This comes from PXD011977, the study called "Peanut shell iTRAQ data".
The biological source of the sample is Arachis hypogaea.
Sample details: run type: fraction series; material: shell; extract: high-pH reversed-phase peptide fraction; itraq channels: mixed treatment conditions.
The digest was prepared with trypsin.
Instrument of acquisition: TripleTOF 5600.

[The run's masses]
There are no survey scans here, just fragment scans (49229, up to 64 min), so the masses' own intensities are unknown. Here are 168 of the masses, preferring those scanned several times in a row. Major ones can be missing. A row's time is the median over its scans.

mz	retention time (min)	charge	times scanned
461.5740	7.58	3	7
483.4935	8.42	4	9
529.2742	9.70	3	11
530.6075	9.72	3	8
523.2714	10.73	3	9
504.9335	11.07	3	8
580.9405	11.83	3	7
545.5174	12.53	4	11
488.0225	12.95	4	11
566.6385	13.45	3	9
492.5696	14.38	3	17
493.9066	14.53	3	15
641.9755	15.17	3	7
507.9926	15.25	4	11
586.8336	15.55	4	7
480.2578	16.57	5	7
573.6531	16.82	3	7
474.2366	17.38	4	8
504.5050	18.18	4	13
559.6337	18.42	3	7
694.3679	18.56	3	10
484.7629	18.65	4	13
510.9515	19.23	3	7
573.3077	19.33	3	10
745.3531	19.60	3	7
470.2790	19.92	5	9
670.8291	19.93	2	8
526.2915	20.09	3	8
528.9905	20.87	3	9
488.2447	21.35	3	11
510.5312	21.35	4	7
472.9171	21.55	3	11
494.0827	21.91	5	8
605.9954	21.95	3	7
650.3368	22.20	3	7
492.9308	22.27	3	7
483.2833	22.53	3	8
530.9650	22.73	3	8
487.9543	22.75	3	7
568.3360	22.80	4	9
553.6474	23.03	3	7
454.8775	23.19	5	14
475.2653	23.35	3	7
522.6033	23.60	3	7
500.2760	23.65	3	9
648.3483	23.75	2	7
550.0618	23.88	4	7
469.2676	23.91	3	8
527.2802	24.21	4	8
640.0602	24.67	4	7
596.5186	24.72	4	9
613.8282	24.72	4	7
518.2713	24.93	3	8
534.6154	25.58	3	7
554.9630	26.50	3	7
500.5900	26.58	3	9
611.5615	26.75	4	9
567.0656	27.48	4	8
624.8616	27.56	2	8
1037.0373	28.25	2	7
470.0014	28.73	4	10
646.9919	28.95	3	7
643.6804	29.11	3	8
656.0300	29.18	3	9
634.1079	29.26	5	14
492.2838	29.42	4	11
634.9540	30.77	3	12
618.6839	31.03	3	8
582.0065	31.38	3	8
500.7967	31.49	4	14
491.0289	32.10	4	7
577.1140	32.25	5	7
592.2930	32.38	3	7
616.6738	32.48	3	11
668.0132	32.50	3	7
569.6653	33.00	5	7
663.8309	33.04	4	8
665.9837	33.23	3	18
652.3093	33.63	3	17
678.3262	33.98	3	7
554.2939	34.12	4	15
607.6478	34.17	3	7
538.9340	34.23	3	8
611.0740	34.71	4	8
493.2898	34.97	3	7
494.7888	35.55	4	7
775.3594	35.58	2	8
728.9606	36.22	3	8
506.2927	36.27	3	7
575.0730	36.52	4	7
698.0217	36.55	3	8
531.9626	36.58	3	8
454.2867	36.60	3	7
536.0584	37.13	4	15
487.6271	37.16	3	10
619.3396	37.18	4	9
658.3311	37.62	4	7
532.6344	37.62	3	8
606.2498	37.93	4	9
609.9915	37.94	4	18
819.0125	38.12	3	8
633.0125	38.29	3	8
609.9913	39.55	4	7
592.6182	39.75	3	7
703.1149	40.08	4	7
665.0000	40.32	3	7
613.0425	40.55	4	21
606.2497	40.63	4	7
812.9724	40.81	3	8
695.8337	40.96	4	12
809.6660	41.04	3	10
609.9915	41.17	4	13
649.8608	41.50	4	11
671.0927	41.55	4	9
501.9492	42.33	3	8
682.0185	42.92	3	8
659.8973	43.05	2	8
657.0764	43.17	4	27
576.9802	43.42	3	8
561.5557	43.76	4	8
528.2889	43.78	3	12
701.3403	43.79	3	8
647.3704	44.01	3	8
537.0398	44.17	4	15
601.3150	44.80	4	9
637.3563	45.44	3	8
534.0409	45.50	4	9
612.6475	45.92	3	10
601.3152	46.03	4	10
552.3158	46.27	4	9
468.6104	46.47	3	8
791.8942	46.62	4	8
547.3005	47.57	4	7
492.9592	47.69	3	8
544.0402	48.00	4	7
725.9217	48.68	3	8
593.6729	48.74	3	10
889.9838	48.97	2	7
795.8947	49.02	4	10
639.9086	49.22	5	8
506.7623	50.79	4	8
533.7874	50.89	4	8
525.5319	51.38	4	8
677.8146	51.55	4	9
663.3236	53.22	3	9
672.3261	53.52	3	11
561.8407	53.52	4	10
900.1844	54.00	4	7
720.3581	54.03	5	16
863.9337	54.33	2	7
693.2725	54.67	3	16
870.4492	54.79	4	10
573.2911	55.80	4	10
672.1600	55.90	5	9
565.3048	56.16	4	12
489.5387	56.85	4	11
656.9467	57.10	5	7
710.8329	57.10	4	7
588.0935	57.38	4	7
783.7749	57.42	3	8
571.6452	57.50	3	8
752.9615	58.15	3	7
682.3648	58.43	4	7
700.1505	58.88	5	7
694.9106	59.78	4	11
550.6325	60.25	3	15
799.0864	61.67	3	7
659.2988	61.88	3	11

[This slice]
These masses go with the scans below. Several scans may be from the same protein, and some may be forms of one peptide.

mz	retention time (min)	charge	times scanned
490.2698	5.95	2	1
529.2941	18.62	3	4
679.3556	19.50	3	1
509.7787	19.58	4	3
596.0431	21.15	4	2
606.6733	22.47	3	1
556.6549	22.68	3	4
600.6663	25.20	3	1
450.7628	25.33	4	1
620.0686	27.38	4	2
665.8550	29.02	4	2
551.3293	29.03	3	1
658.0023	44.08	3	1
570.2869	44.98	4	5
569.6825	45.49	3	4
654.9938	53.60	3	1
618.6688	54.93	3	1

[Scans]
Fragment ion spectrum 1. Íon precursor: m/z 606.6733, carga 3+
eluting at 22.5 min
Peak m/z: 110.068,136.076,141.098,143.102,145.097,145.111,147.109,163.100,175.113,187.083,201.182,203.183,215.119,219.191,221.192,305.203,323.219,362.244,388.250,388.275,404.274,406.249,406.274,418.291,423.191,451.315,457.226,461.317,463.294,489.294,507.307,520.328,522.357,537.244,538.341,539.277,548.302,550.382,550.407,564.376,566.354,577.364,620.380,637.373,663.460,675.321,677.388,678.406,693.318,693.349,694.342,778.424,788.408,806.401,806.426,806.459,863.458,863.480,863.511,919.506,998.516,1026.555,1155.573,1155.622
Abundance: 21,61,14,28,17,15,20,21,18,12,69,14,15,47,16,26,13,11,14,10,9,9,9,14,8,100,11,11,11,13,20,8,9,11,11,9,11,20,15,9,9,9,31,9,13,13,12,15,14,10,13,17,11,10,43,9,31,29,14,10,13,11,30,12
Ion assignments: 451.32 is y1 +K[+304.2054]; 550.38 is y2 +V; 663.46 is y3 +L; 406.25 is b1 +[+304.2054]-T; 507.31 is b2 +T; 620.38 is b3 +L; 677.39 is b4 +G; 806.46 is b5 +E; 863.48 is b6 +G; 1026.56 is b7 +Y; 1155.57 is b8 +E; 388.25 is y4-NH3++; 489.29 is b2-H2O; 136.08 is immonium Y
Candidates:
* [+304.2054]-TTLGEGYELVK[+304.2054]: 99%
Protein: Bet v I/Major latex protein domain-containing protein (Ahy_A03g011044, A0A445DPE8)

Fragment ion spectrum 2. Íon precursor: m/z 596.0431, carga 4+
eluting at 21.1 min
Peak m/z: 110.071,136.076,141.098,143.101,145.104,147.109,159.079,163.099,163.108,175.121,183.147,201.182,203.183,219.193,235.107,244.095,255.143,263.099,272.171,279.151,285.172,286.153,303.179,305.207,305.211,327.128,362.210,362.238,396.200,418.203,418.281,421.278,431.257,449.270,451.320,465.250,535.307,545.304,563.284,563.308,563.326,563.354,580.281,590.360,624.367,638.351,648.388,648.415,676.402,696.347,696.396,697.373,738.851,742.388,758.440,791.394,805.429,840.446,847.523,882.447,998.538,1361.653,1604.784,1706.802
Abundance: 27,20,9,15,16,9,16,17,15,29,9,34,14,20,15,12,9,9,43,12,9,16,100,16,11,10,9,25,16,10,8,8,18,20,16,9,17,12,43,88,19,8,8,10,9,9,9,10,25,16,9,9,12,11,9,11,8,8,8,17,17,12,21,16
Ion assignments: 175.12 is y1 +R; 303.18 is y2 +Q; 418.20 is y3 +D; 998.54 is y8; 1361.65 is y11 +FTD; 738.85 is y12++ +D; 1604.78 is y14 +GA; 362.24 is b1 +[+304.2054]-G; 449.27 is b2 +S; 563.31 is b3 +N; 676.40 is b4 +I; 285.17 is y2-H2O; 286.15 is y2-NH3; 882.45 is y7-NH3; 431.26 is b2-H2O; 545.30 is b3-H2O; 421.28 is a2; 535.31 is a3; 159.08 is int. TG; 235.11 is int. DF-CO; 244.10 is int. DQ; 263.10 is int. DF; 305.21 is cleaved tag
Candidates:
* [+304.2054]-GSNITGADFTDVPLRDDQR: 99%
Protein: Thylakoid lumenal 15 kDa protein (Ahy_B03g063062, A0A444ZW84)

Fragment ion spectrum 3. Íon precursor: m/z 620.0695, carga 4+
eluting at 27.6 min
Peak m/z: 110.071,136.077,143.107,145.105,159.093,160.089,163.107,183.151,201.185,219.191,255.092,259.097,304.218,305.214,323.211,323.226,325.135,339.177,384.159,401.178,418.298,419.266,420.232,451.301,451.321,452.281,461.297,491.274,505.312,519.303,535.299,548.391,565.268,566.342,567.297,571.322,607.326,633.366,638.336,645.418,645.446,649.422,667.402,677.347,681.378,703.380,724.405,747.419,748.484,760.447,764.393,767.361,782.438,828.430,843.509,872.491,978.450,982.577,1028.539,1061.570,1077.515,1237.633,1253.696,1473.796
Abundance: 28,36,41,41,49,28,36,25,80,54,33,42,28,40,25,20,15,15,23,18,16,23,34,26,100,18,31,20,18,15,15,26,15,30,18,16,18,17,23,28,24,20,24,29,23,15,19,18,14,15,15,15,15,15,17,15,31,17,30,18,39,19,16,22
Ion assignments: 451.32 is y1 +K[+304.2054]; 548.39 is y2 +P; 645.42 is y3 +P; 323.21 is y3++; 420.23 is b1 +[+304.2054]-D; 491.27 is b2 +A; 677.35 is b3 +W; 978.45 is b6 +EDG; 1077.52 is b7 +V; 607.33 is y8-NH3++; 159.09 is immonium W; 305.21 is cleaved tag
Candidates:
* [+304.2054]-DAWEDGVIGTNC[+57.0215]PIPPK[+304.2054]: 90%
Protein: Monocopper oxidase-like protein (Ahy_A05g021734, A0A445CYA9)

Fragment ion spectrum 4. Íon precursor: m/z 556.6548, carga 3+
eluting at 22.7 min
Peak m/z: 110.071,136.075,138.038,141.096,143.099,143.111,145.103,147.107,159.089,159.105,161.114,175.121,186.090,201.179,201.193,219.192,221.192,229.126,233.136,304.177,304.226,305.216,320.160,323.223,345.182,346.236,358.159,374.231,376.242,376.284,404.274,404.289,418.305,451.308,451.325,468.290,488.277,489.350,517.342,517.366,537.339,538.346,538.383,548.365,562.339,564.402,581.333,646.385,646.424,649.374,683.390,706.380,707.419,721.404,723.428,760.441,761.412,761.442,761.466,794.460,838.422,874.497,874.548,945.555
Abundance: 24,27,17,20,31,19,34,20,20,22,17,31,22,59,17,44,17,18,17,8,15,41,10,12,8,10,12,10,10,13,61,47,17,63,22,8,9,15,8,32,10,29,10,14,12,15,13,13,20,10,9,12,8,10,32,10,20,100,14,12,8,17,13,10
Ion assignments: 451.33 is y1 +K[+304.2054]; 538.35 is y2 +S; 723.43 is y4 +GQ; 794.46 is y5 +A; 404.27 is b1 +[+304.2054]-V; 517.37 is b2 +I; 646.42 is b3 +E; 761.44 is b4 +D; 874.50 is b5 +I; 945.56 is b6 +A; 649.37 is y3-NH3; 706.38 is y4-NH3; 376.28 is a1; 358.16 is int. IED; 305.22 is cleaved tag
Candidates:
* [+304.2054]-VIEDIAGQSK[+304.2054]: 99%
Protein: ATP synthase subunit O (Ahy_B08g091148, A0A444Y1J4)

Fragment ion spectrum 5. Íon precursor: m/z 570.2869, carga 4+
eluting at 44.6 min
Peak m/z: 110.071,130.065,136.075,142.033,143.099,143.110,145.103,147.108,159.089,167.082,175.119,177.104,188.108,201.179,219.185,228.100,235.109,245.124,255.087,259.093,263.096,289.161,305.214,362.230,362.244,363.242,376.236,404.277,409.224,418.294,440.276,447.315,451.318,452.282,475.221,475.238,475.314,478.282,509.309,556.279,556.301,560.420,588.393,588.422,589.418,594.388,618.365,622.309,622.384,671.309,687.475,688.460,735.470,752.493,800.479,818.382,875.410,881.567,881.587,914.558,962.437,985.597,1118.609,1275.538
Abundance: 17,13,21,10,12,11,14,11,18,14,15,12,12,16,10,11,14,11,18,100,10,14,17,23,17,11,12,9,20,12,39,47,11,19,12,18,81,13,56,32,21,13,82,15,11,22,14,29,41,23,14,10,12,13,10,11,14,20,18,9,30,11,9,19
Ion assignments: 175.12 is y1 +R; 409.22 is y3 +FS; 556.28 is y4 +F; 671.31 is y5 +D; 818.38 is y6 +F; 875.41 is y7 +G; 962.44 is y8 +S; 1275.54 is y11 +PSE; 362.23 is b1 +[+304.2054]-G; 475.31 is b2 +L; 588.39 is b3 +I; 687.48 is b4 +V; 245.12 is y2-NH3; 914.56 is b7-H2O; 985.60 is b8-H2O; 447.32 is a2; 560.42 is a3; 305.21 is cleaved tag
Candidates:
* [+304.2054]-GLIVTGSAPSESGFDFFSR: 99%
Protein: Isomerase (Ahy_B06g079995, A0A444YGX7)

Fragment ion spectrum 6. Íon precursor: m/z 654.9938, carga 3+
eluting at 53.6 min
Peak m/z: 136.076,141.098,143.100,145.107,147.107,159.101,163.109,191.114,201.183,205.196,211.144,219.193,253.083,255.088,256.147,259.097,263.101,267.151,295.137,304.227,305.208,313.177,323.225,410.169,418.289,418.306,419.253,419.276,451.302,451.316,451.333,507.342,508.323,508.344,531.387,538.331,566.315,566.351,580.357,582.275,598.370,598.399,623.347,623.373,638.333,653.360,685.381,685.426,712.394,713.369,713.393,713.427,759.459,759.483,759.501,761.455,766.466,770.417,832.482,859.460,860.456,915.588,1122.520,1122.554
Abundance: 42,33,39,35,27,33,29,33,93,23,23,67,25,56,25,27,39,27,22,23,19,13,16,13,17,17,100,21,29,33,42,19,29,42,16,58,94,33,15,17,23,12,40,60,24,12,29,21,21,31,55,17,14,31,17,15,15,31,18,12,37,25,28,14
Ion assignments: 451.32 is y1 +K[+304.2054]; 508.34 is y2 +G; 623.37 is y3 +D; 770.42 is y4 +F; 419.25 is b1 +[+304.2054]-N; 566.32 is b2 +F; 713.39 is b3 +F; 860.46 is b4 +F; 1122.55 is b6 +FD; 538.33 is a2; 685.38 is a3; 410.17 is int. FFD; 305.21 is cleaved tag
Candidates:
* [+304.2054]-NFFFFDAFDGK[+304.2054]: 99%
Protein: Ubiquitin-like 1-activating enzyme E1A (Ahy_B06g081048, A0A444YJV0)

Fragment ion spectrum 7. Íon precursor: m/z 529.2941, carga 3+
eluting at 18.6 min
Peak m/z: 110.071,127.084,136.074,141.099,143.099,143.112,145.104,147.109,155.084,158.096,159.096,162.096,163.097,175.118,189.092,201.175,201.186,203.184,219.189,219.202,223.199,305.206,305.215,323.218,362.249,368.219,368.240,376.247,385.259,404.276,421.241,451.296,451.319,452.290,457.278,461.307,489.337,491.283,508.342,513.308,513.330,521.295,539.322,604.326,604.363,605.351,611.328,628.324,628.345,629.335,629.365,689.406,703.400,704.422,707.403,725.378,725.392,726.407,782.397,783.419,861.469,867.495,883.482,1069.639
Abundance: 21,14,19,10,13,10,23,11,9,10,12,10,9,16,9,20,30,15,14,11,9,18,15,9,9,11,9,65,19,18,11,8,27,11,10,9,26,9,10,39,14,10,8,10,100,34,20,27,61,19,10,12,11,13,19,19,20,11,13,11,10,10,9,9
Ion assignments: none
Candidates: no peptide assigned

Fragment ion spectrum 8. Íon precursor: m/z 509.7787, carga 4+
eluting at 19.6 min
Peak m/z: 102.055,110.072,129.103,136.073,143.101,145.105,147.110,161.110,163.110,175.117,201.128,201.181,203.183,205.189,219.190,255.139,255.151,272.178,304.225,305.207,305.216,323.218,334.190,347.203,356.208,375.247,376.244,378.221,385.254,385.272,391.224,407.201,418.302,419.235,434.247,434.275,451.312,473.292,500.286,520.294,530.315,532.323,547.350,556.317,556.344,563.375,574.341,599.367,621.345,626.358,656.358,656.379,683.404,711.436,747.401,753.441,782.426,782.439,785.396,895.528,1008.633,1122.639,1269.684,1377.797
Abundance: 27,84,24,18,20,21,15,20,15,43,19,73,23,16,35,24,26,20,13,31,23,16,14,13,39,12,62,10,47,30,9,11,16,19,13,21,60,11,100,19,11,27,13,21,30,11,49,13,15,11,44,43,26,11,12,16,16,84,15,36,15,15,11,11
Ion assignments: 175.12 is y1 +R; 272.18 is y2 +P; 385.25 is y3 +L; 500.29 is y4 +D; 599.37 is y5 +V; 656.38 is y6 +G; 785.40 is y7 +E; 782.43 is y14++; 376.24 is b1 +[+304.2054]-A; 473.29 is b2 +P; 574.34 is b3 +T; 711.44 is b4 +H; 356.21 is b4++; 782.44 is b5 +A; 895.53 is b6 +I; 1008.63 is b7 +L; 1122.64 is b8 +N; 626.36 is b9++ +E; 255.14 is y2-NH3; 556.34 is b3-H2O; 347.20 is b4-H2O++; 683.40 is a4; 407.20 is int. PTHA; 520.29 is int. PTHAI; 102.06 is immonium E; 110.07 is immonium H; 305.22 is cleaved tag
Candidates:
* [+304.2054]-APTHAILNEEGVDLPR: 99%
Protein: Protein kinase domain-containing protein (Ahy_A03g010720, A0A445DNB1)

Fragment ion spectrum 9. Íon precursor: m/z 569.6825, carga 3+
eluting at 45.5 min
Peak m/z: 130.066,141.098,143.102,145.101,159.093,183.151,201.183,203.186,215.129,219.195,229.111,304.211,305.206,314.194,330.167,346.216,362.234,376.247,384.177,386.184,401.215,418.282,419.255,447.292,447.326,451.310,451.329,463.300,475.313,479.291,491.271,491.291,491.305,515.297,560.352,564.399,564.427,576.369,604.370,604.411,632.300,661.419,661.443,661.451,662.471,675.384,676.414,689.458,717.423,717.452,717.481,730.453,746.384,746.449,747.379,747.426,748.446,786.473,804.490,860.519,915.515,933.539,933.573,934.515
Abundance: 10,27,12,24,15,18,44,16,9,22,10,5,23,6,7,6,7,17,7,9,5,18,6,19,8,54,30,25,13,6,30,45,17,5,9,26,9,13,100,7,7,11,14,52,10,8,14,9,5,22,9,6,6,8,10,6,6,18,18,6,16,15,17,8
Ion assignments: 451.31 is y1 +K[+304.2054]; 564.40 is y2 +L; 661.45 is y3 +P; 491.29 is b1 +[+304.2054]-W; 604.37 is b2 +L; 717.45 is b3 +I; 804.49 is b4 +S; 933.54 is b5 +E; 786.47 is b4-H2O; 915.52 is b5-H2O; 463.30 is a1; 576.37 is a2; 689.46 is a3; 330.17 is int. ISE; 159.09 is immonium W; 305.21 is cleaved tag
Candidates:
* [+304.2054]-WLISEIPLK[+304.2054]: 99%
Protein: MHD domain-containing protein (Ahy_B01g055086, A0A445AV21)

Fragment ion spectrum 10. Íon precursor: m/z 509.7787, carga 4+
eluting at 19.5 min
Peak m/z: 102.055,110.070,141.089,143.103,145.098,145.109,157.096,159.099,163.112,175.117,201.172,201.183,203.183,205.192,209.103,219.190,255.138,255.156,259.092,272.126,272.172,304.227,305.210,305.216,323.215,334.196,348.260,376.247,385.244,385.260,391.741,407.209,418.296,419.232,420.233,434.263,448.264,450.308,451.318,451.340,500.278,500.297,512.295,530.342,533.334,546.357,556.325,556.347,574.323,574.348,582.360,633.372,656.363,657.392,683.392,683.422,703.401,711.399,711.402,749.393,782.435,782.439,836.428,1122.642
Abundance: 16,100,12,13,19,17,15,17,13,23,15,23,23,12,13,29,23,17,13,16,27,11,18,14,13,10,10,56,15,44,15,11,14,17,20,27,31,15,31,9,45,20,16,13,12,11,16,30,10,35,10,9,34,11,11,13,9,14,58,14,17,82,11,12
Same precursor as scan 8 and at about the same time. Shared peaks include that scan's b3, b5, b8, y1, y2, y3, y4 and y6.
Ion assignments: 175.12 is y1 +R; 272.17 is y2 +P; 385.26 is y3 +L; 500.28 is y4 +D; 656.36 is y6 +GV; 376.25 is b1 +[+304.2054]-A; 574.35 is b3 +PT; 711.40 is b4 +H; 782.44 is b5 +A; 448.26 is b6++ +I; 1122.64 is b8 +LN; 255.14 is y2-NH3; 556.35 is b3-H2O; 348.26 is a1; 546.36 is a3; 157.10 is int. GV; 209.10 is int. HA; 259.09 is int. EE; 272.13 is int. GVD; 633.37 is int. PTHAIL; 102.06 is immonium E; 110.07 is immonium H; 305.21 is cleaved tag
Candidates:
* [+304.2054]-APTHAILNEEGVDLPR: 99%
Protein: Protein kinase domain-containing protein (Ahy_A03g010720, A0A445DNB1)

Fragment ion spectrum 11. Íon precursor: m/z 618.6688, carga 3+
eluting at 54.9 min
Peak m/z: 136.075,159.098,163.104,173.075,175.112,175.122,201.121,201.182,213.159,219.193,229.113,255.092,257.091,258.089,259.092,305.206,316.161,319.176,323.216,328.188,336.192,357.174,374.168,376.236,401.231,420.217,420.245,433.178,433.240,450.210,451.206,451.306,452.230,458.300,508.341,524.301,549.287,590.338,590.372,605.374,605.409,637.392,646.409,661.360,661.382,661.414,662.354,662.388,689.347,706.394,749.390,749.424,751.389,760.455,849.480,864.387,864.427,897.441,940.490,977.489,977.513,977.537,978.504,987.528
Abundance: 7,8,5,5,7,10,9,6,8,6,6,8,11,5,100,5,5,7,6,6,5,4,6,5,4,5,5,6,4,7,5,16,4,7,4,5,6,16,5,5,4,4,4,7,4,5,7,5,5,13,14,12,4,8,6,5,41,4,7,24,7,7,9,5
Ion assignments: 175.12 is y1 +R; 458.30 is y4 +IGI; 849.48 is y7 +LYD; 376.24 is b1 +[+304.2054]-A; 590.34 is b3 +VD; 661.38 is b4 +A; 760.46 is b5 +V; 328.19 is y3-NH3; 987.53 is b8-H2O; 136.08 is immonium Y
Candidates:
* [+304.2054]-AVDAVASSLYDIGIR: 45%
* [+304.2054]-AVDAVASSLYDLGIR: 45%
Protein: 4-coumarate--CoA ligase-like (Ahy_A02g010053, A0A445EJ09)

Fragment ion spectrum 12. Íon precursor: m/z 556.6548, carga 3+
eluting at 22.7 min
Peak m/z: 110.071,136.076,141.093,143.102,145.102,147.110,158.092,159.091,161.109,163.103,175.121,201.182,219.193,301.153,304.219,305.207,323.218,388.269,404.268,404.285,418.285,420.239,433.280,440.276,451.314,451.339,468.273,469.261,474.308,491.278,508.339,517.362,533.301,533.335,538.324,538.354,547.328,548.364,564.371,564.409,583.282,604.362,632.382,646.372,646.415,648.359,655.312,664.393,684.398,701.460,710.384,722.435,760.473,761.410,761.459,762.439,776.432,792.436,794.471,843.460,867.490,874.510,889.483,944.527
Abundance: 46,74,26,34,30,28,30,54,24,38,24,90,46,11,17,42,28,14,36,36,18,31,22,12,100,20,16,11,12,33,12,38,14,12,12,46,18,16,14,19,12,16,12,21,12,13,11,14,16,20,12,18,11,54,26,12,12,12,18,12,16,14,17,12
Same precursor as scan 4 and at about the same time. The peaks in common include scan 4's b2, b3, b4, b5, y1, y2 and y5.
Ion assignments: 451.31 is y1 +K[+304.2054]; 538.35 is y2 +S; 794.47 is y5 +AGQ; 404.29 is b1 +[+304.2054]-V; 517.36 is b2 +I; 646.42 is b3 +E; 761.46 is b4 +D; 874.51 is b5 +I; 776.43 is y5-H2O
Candidates:
* [+304.2054]-VIEDIAGQSK[+304.2054]: 98%
Protein: ATP synthase subunit O (Ahy_B08g091148, A0A444Y1J4)

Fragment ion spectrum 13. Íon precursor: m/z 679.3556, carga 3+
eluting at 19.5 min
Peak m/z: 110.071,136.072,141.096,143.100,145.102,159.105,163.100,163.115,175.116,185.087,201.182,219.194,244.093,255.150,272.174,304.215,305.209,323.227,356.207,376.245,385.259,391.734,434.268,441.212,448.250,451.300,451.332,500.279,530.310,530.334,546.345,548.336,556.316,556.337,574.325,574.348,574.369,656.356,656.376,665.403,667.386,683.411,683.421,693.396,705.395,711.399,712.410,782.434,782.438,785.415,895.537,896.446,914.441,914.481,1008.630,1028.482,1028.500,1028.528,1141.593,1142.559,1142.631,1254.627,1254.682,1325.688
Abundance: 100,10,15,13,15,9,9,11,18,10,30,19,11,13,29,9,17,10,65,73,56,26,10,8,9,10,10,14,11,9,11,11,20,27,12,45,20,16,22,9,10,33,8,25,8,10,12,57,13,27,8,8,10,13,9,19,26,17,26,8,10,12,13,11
Same neutral mass as scan 8, at another charge and at about the same time. The peaks in common include scan 8's b6, b7, y1, y2, y3, y4, y6 and y14++.
Ion assignments: 175.12 is y1 +R; 272.17 is y2 +P; 385.26 is y3 +L; 500.28 is y4 +D; 656.38 is y6 +GV; 785.42 is y7 +E; 914.44 is y8 +E; 1028.50 is y9 +N; 1141.59 is y10 +L; 1254.68 is y11 +I; 1325.69 is y12 +A; 782.43 is y14++ +TH; 376.25 is b1 +[+304.2054]-A; 574.35 is b3 +PT; 711.40 is b4 +H; 356.21 is b4++; 782.44 is b5 +A; 391.73 is b5++; 895.54 is b6 +I; 1008.63 is b7 +L; 255.15 is y2-NH3; 896.45 is y8-H2O; 556.34 is b3-H2O; 693.40 is b4-H2O; 546.35 is a3; 683.41 is a4; 244.09 is int. NE; 110.07 is immonium H; 305.21 is cleaved tag
Candidates:
* [+304.2054]-APTHAILNEEGVDLPR: 99%
Protein: Protein kinase domain-containing protein (Ahy_A03g010720, A0A445DNB1)

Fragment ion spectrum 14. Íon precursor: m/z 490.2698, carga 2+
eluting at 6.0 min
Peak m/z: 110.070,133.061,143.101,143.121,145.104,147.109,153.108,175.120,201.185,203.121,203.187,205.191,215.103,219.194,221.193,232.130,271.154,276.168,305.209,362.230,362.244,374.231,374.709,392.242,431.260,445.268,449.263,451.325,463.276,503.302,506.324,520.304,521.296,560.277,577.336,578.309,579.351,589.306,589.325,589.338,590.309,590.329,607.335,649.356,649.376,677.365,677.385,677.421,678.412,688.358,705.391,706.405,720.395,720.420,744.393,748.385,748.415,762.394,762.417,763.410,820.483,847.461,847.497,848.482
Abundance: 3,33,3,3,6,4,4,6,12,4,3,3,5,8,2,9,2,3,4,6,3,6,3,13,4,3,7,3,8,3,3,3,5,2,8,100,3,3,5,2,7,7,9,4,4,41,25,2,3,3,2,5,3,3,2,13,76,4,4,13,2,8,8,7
Ion assignments: 133.06 is y1 +N; 232.13 is y2 +V; 392.24 is b1 +[+304.2054]-S; 463.28 is b2 +A; 578.31 is b3 +D; 677.39 is b4 +V; 748.42 is b5 +A; 847.50 is b6 +V; 215.10 is y2-NH3; 445.27 is b2-H2O; 649.38 is a4; 720.42 is a5; 305.21 is cleaved tag
Candidates:
* [+304.2054]-SADVAVN: 99%
Protein: histone acetyltransferase (Ahy_A03g011405, A0A445DQM7)

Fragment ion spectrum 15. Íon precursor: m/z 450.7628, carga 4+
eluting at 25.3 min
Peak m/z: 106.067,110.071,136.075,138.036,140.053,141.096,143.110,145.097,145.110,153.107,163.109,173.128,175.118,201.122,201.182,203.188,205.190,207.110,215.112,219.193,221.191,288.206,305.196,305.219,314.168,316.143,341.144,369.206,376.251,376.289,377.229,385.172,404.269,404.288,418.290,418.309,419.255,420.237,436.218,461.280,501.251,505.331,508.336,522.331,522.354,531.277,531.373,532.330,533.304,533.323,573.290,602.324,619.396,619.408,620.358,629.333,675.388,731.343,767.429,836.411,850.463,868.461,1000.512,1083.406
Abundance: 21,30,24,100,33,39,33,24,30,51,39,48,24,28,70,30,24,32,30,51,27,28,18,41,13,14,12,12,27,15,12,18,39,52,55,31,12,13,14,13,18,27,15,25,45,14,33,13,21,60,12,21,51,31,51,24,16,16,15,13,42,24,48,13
Ion assignments: 522.35 is y2 +AK[+304.2054]; 619.41 is y3 +P; 404.29 is b1 +[+304.2054]-V; 533.32 is b2 +E; 620.36 is b3 +S; 767.43 is b4 +F; 868.46 is b5 +T; 850.46 is b5-H2O; 376.29 is a1; 505.33 is a2; 314.17 is int. VVD
Candidates:
* [+304.2054]-VESFTVVDPAK[+304.2054]: 99%
Protein: Dolichyl-diphosphooligosaccharide--protein glycosyltransferase subunit 1 (Ahy_A09g041478, A0A445BCW2)

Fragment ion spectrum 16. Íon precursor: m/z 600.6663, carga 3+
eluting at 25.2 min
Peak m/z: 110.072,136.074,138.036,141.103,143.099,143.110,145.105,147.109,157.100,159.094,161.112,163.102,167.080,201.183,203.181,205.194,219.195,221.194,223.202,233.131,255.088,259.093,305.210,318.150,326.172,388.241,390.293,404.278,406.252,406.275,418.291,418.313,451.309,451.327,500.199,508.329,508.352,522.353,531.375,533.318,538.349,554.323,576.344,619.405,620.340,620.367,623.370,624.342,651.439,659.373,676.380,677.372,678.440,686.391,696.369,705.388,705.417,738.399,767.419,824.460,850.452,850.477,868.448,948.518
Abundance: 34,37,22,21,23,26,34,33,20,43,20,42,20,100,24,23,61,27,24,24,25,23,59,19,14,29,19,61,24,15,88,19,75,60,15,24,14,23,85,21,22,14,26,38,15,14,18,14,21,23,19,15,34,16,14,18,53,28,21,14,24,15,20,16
Same neutral mass as scan 15, in a different charge state and at about the same time. Recurring here: that scan's b1, b2, b4, y2 and y3.
Ion assignments: 451.31 is y1 +K[+304.2054]; 522.35 is y2 +A; 619.41 is y3 +P; 404.28 is b1 +[+304.2054]-V; 533.32 is b2 +E; 767.42 is b4 +SF; 850.45 is b5-H2O; 305.21 is cleaved tag
Candidates:
* [+304.2054]-VESFTVVDPAK[+304.2054]: 90%
Protein: Dolichyl-diphosphooligosaccharide--protein glycosyltransferase subunit 1 (Ahy_A09g041478, A0A445BCW2)

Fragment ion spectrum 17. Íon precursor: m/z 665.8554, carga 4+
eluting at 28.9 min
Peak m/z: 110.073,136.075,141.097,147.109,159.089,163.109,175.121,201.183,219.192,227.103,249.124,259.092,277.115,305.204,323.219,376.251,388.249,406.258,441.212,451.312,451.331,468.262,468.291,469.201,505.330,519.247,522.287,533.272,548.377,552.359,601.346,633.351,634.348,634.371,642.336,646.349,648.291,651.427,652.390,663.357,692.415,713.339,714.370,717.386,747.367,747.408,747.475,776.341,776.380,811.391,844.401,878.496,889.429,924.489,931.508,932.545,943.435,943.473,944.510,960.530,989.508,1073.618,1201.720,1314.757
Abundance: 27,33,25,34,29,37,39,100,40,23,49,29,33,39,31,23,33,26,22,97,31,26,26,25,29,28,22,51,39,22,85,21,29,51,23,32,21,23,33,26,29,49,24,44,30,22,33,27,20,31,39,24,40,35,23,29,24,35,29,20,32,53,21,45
Ion assignments: 451.31 is y1 +K[+304.2054]; 548.38 is y2 +P; 692.42 is y4 +SG; 960.53 is b6; 1073.62 is b7 +I; 601.35 is b8++ +Q; 1314.76 is b9 +I; 943.47 is b6-NH3; 406.26 is a1; 932.55 is a6
Candidates:
* [+304.2054]-ERLEGAIQIPDAEELSGPK[+304.2054]: 90%
Protein: DUF5110 domain-containing protein (Ahy_Scaffold1g107315, A0A444WVB5)

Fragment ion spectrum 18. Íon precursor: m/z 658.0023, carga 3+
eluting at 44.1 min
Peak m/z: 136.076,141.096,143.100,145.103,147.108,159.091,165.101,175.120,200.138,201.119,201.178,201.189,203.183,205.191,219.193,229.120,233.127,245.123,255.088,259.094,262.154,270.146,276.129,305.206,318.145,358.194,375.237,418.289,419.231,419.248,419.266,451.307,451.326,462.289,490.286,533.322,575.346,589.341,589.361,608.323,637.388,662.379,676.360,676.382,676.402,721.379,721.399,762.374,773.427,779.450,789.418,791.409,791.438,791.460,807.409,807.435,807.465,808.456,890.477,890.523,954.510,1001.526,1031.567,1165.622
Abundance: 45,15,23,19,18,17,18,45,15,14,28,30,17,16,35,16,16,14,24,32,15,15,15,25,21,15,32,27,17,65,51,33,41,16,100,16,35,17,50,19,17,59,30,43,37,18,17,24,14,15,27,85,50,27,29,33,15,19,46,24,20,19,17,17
Ion assignments: 175.12 is y1 +R; 262.15 is y2 +S; 375.24 is y3 +L; 575.35 is y5 +SI; 662.38 is y6 +S; 791.44 is y7 +E; 890.48 is y8 +V; 1165.62 is y10 +FQ; 419.25 is b1 +[+304.2054]-N; 490.29 is b2 +A; 589.36 is b3 +V; 676.40 is b4 +S; 807.44 is b5 +M; 954.51 is b6 +F; 245.12 is y2-NH3; 773.43 is y7-H2O; 1001.53 is y9-NH3; 789.42 is b5-H2O; 462.29 is a2; 779.45 is a5; 318.15 is int. VSM
Candidates:
* [+304.2054]-NAVSMFQVESSILSR: 99%
Protein: DUF5110 domain-containing protein (Ahy_Scaffold1g107315, A0A444WVB5)

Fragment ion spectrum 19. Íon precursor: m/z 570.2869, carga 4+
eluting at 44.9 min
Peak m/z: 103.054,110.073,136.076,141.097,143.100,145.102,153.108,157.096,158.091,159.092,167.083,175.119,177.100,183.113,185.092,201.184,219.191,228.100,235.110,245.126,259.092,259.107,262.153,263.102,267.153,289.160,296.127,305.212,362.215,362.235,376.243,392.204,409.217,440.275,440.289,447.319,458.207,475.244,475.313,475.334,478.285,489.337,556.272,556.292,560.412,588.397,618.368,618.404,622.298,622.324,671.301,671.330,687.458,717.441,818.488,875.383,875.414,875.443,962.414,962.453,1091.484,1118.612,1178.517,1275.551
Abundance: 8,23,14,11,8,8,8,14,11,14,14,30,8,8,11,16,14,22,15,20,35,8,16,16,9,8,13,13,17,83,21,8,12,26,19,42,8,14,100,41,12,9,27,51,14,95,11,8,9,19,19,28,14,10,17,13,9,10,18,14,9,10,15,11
Same precursor as scan 5 and at about the same time. Shared peaks include scan 5's b3, y1, y3, y4, y5, y7, y8 and y11.
Ion assignments: 175.12 is y1 +R; 262.15 is y2 +S; 409.22 is y3 +F; 556.29 is y4 +F; 671.30 is y5 +D; 875.41 is y7 +GF; 962.45 is y8 +S; 1091.48 is y9 +E; 1178.52 is y10 +S; 1275.55 is y11 +P; 362.24 is b1 +[+304.2054]-G; 475.31 is b2 +L; 588.40 is b3 +I; 687.46 is b4 +V; 158.09 is y1-NH3; 245.13 is y2-NH3; 392.20 is y3-NH3; 447.32 is a2; 560.41 is a3; 157.10 is int. PS-CO; 167.08 is int. PS-H2O; 185.09 is int. PS; 235.11 is int. FS; 263.10 is int. FD; 305.21 is cleaved tag
Candidates:
* [+304.2054]-GLIVTGSAPSESGFDFFSR: 99%
Protein: Isomerase (Ahy_B06g079995, A0A444YGX7)

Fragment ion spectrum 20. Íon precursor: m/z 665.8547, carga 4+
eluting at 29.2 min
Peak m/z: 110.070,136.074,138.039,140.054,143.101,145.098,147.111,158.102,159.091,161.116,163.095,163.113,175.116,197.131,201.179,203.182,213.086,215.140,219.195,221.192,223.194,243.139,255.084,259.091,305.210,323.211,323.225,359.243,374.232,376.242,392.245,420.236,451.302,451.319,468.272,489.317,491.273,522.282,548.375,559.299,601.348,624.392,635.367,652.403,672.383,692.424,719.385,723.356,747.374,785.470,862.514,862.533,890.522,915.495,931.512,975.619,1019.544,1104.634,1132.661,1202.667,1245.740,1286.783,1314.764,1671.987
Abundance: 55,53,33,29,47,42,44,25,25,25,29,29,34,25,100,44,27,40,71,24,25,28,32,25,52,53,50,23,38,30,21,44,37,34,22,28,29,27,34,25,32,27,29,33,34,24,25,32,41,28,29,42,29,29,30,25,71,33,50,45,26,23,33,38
Same precursor as scan 17 and at about the same time. Shared peaks include that scan's b8++, b9, y1, y2 and y4.
Ion assignments: 451.32 is y1 +K[+304.2054]; 548.38 is y2 +P; 692.42 is y4 +SG; 601.35 is b8++; 1314.76 is b9 +I; 559.30 is y8-NH3++; 1019.54 is b16-H2O++; 1286.78 is a9; 305.21 is cleaved tag
Candidates:
* [+304.2054]-ERLEGAIQIPDAEELSGPK[+304.2054]: 90%
Protein: DUF5110 domain-containing protein (Ahy_Scaffold1g107315, A0A444WVB5)

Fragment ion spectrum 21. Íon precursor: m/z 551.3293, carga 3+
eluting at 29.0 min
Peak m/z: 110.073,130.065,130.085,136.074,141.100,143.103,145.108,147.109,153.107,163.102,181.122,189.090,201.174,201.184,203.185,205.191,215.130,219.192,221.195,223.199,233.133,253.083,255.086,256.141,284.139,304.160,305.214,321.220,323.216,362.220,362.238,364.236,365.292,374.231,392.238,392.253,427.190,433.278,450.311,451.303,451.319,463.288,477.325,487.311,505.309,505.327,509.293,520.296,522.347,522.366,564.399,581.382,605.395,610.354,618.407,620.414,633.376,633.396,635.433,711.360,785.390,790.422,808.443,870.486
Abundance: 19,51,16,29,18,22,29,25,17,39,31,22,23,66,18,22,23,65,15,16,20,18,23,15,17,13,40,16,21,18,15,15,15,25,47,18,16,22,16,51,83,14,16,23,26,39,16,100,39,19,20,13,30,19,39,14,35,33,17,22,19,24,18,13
Ion assignments: 451.32 is y1 +K[+304.2054]; 522.35 is y2 +A; 635.43 is y3 +L; 392.24 is b1 +[+304.2054]-S; 463.29 is b2 +A; 520.30 is b3 +G; 633.40 is b4 +L; 505.33 is y2-NH3; 618.41 is y3-NH3; 364.24 is a1; 605.40 is a4; 305.21 is cleaved tag
Candidates:
* [+304.2054]-SAGLPWTLAK[+304.2054]: 99%
Protein: Isomerase-like protein (Q45W70)

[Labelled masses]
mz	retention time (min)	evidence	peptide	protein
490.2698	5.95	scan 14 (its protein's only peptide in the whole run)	[+304.2054]-SADVAVN	histone acetyltransferase (A0A445DQM7) (rests on one peptide)
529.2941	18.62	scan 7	unlabelled	-
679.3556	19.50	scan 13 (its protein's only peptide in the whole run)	[+304.2054]-APTHAILNEEGVDLPR	Protein kinase domain-containing protein (A0A445DNB1) (rests on one peptide)
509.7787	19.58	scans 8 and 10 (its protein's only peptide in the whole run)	[+304.2054]-APTHAILNEEGVDLPR	Protein kinase domain-containing protein (A0A445DNB1) (rests on one peptide)
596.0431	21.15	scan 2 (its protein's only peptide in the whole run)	[+304.2054]-GSNITGADFTDVPLRDDQR	Thylakoid lumenal 15 kDa protein (A0A444ZW84) (rests on one peptide)
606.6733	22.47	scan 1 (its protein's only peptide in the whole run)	[+304.2054]-TTLGEGYELVK[+304.2054]	Bet v I/Major latex protein domain-containing protein (A0A445DPE8) (rests on one peptide)
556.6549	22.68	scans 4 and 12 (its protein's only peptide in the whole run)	[+304.2054]-VIEDIAGQSK[+304.2054]	ATP synthase subunit O (A0A444Y1J4) (rests on one peptide)
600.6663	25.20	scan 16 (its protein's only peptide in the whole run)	[+304.2054]-VESFTVVDPAK[+304.2054]	Dolichyl-diphosphooligosaccharide--protein glycosyltransferase subunit 1 (A0A445BCW2) (rests on one peptide)
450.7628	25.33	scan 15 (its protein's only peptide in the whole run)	[+304.2054]-VESFTVVDPAK[+304.2054]	Dolichyl-diphosphooligosaccharide--protein glycosyltransferase subunit 1 (A0A445BCW2) (rests on one peptide)
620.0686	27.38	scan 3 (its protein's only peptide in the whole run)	[+304.2054]-DAWEDGVIGTNC[+57.0215]PIPPK[+304.2054]	Monocopper oxidase-like protein (A0A445CYA9) (rests on one peptide)
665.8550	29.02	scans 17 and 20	[+304.2054]-ERLEGAIQIPDAEELSGPK[+304.2054]	DUF5110 domain-containing protein (A0A444WVB5)
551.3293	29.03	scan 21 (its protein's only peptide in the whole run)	[+304.2054]-SAGLPWTLAK[+304.2054]	Isomerase-like protein (Q45W70) (rests on one peptide)
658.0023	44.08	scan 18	[+304.2054]-NAVSMFQVESSILSR	DUF5110 domain-containing protein (A0A444WVB5)
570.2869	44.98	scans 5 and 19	[+304.2054]-GLIVTGSAPSESGFDFFSR	Isomerase (A0A444YGX7)
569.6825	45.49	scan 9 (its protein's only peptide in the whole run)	[+304.2054]-WLISEIPLK[+304.2054]	MHD domain-containing protein (A0A445AV21) (rests on one peptide)
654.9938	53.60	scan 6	[+304.2054]-NFFFFDAFDGK[+304.2054]	Ubiquitin-like 1-activating enzyme E1A (A0A444YJV0)
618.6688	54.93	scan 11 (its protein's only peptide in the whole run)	[+304.2054]-AVDAVASSLYDIGIR (I or L uncertain)	4-coumarate--CoA ligase-like (A0A445EJ09) (rests on one peptide)

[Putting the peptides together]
- Scans 17, 18 and 20: 2 peptides of DUF5110 domain-containing protein (Ahy_Scaffold1g107315, A0A444WVB5). These scans cover residues 779-797 and 901-915 of its 1038 residues.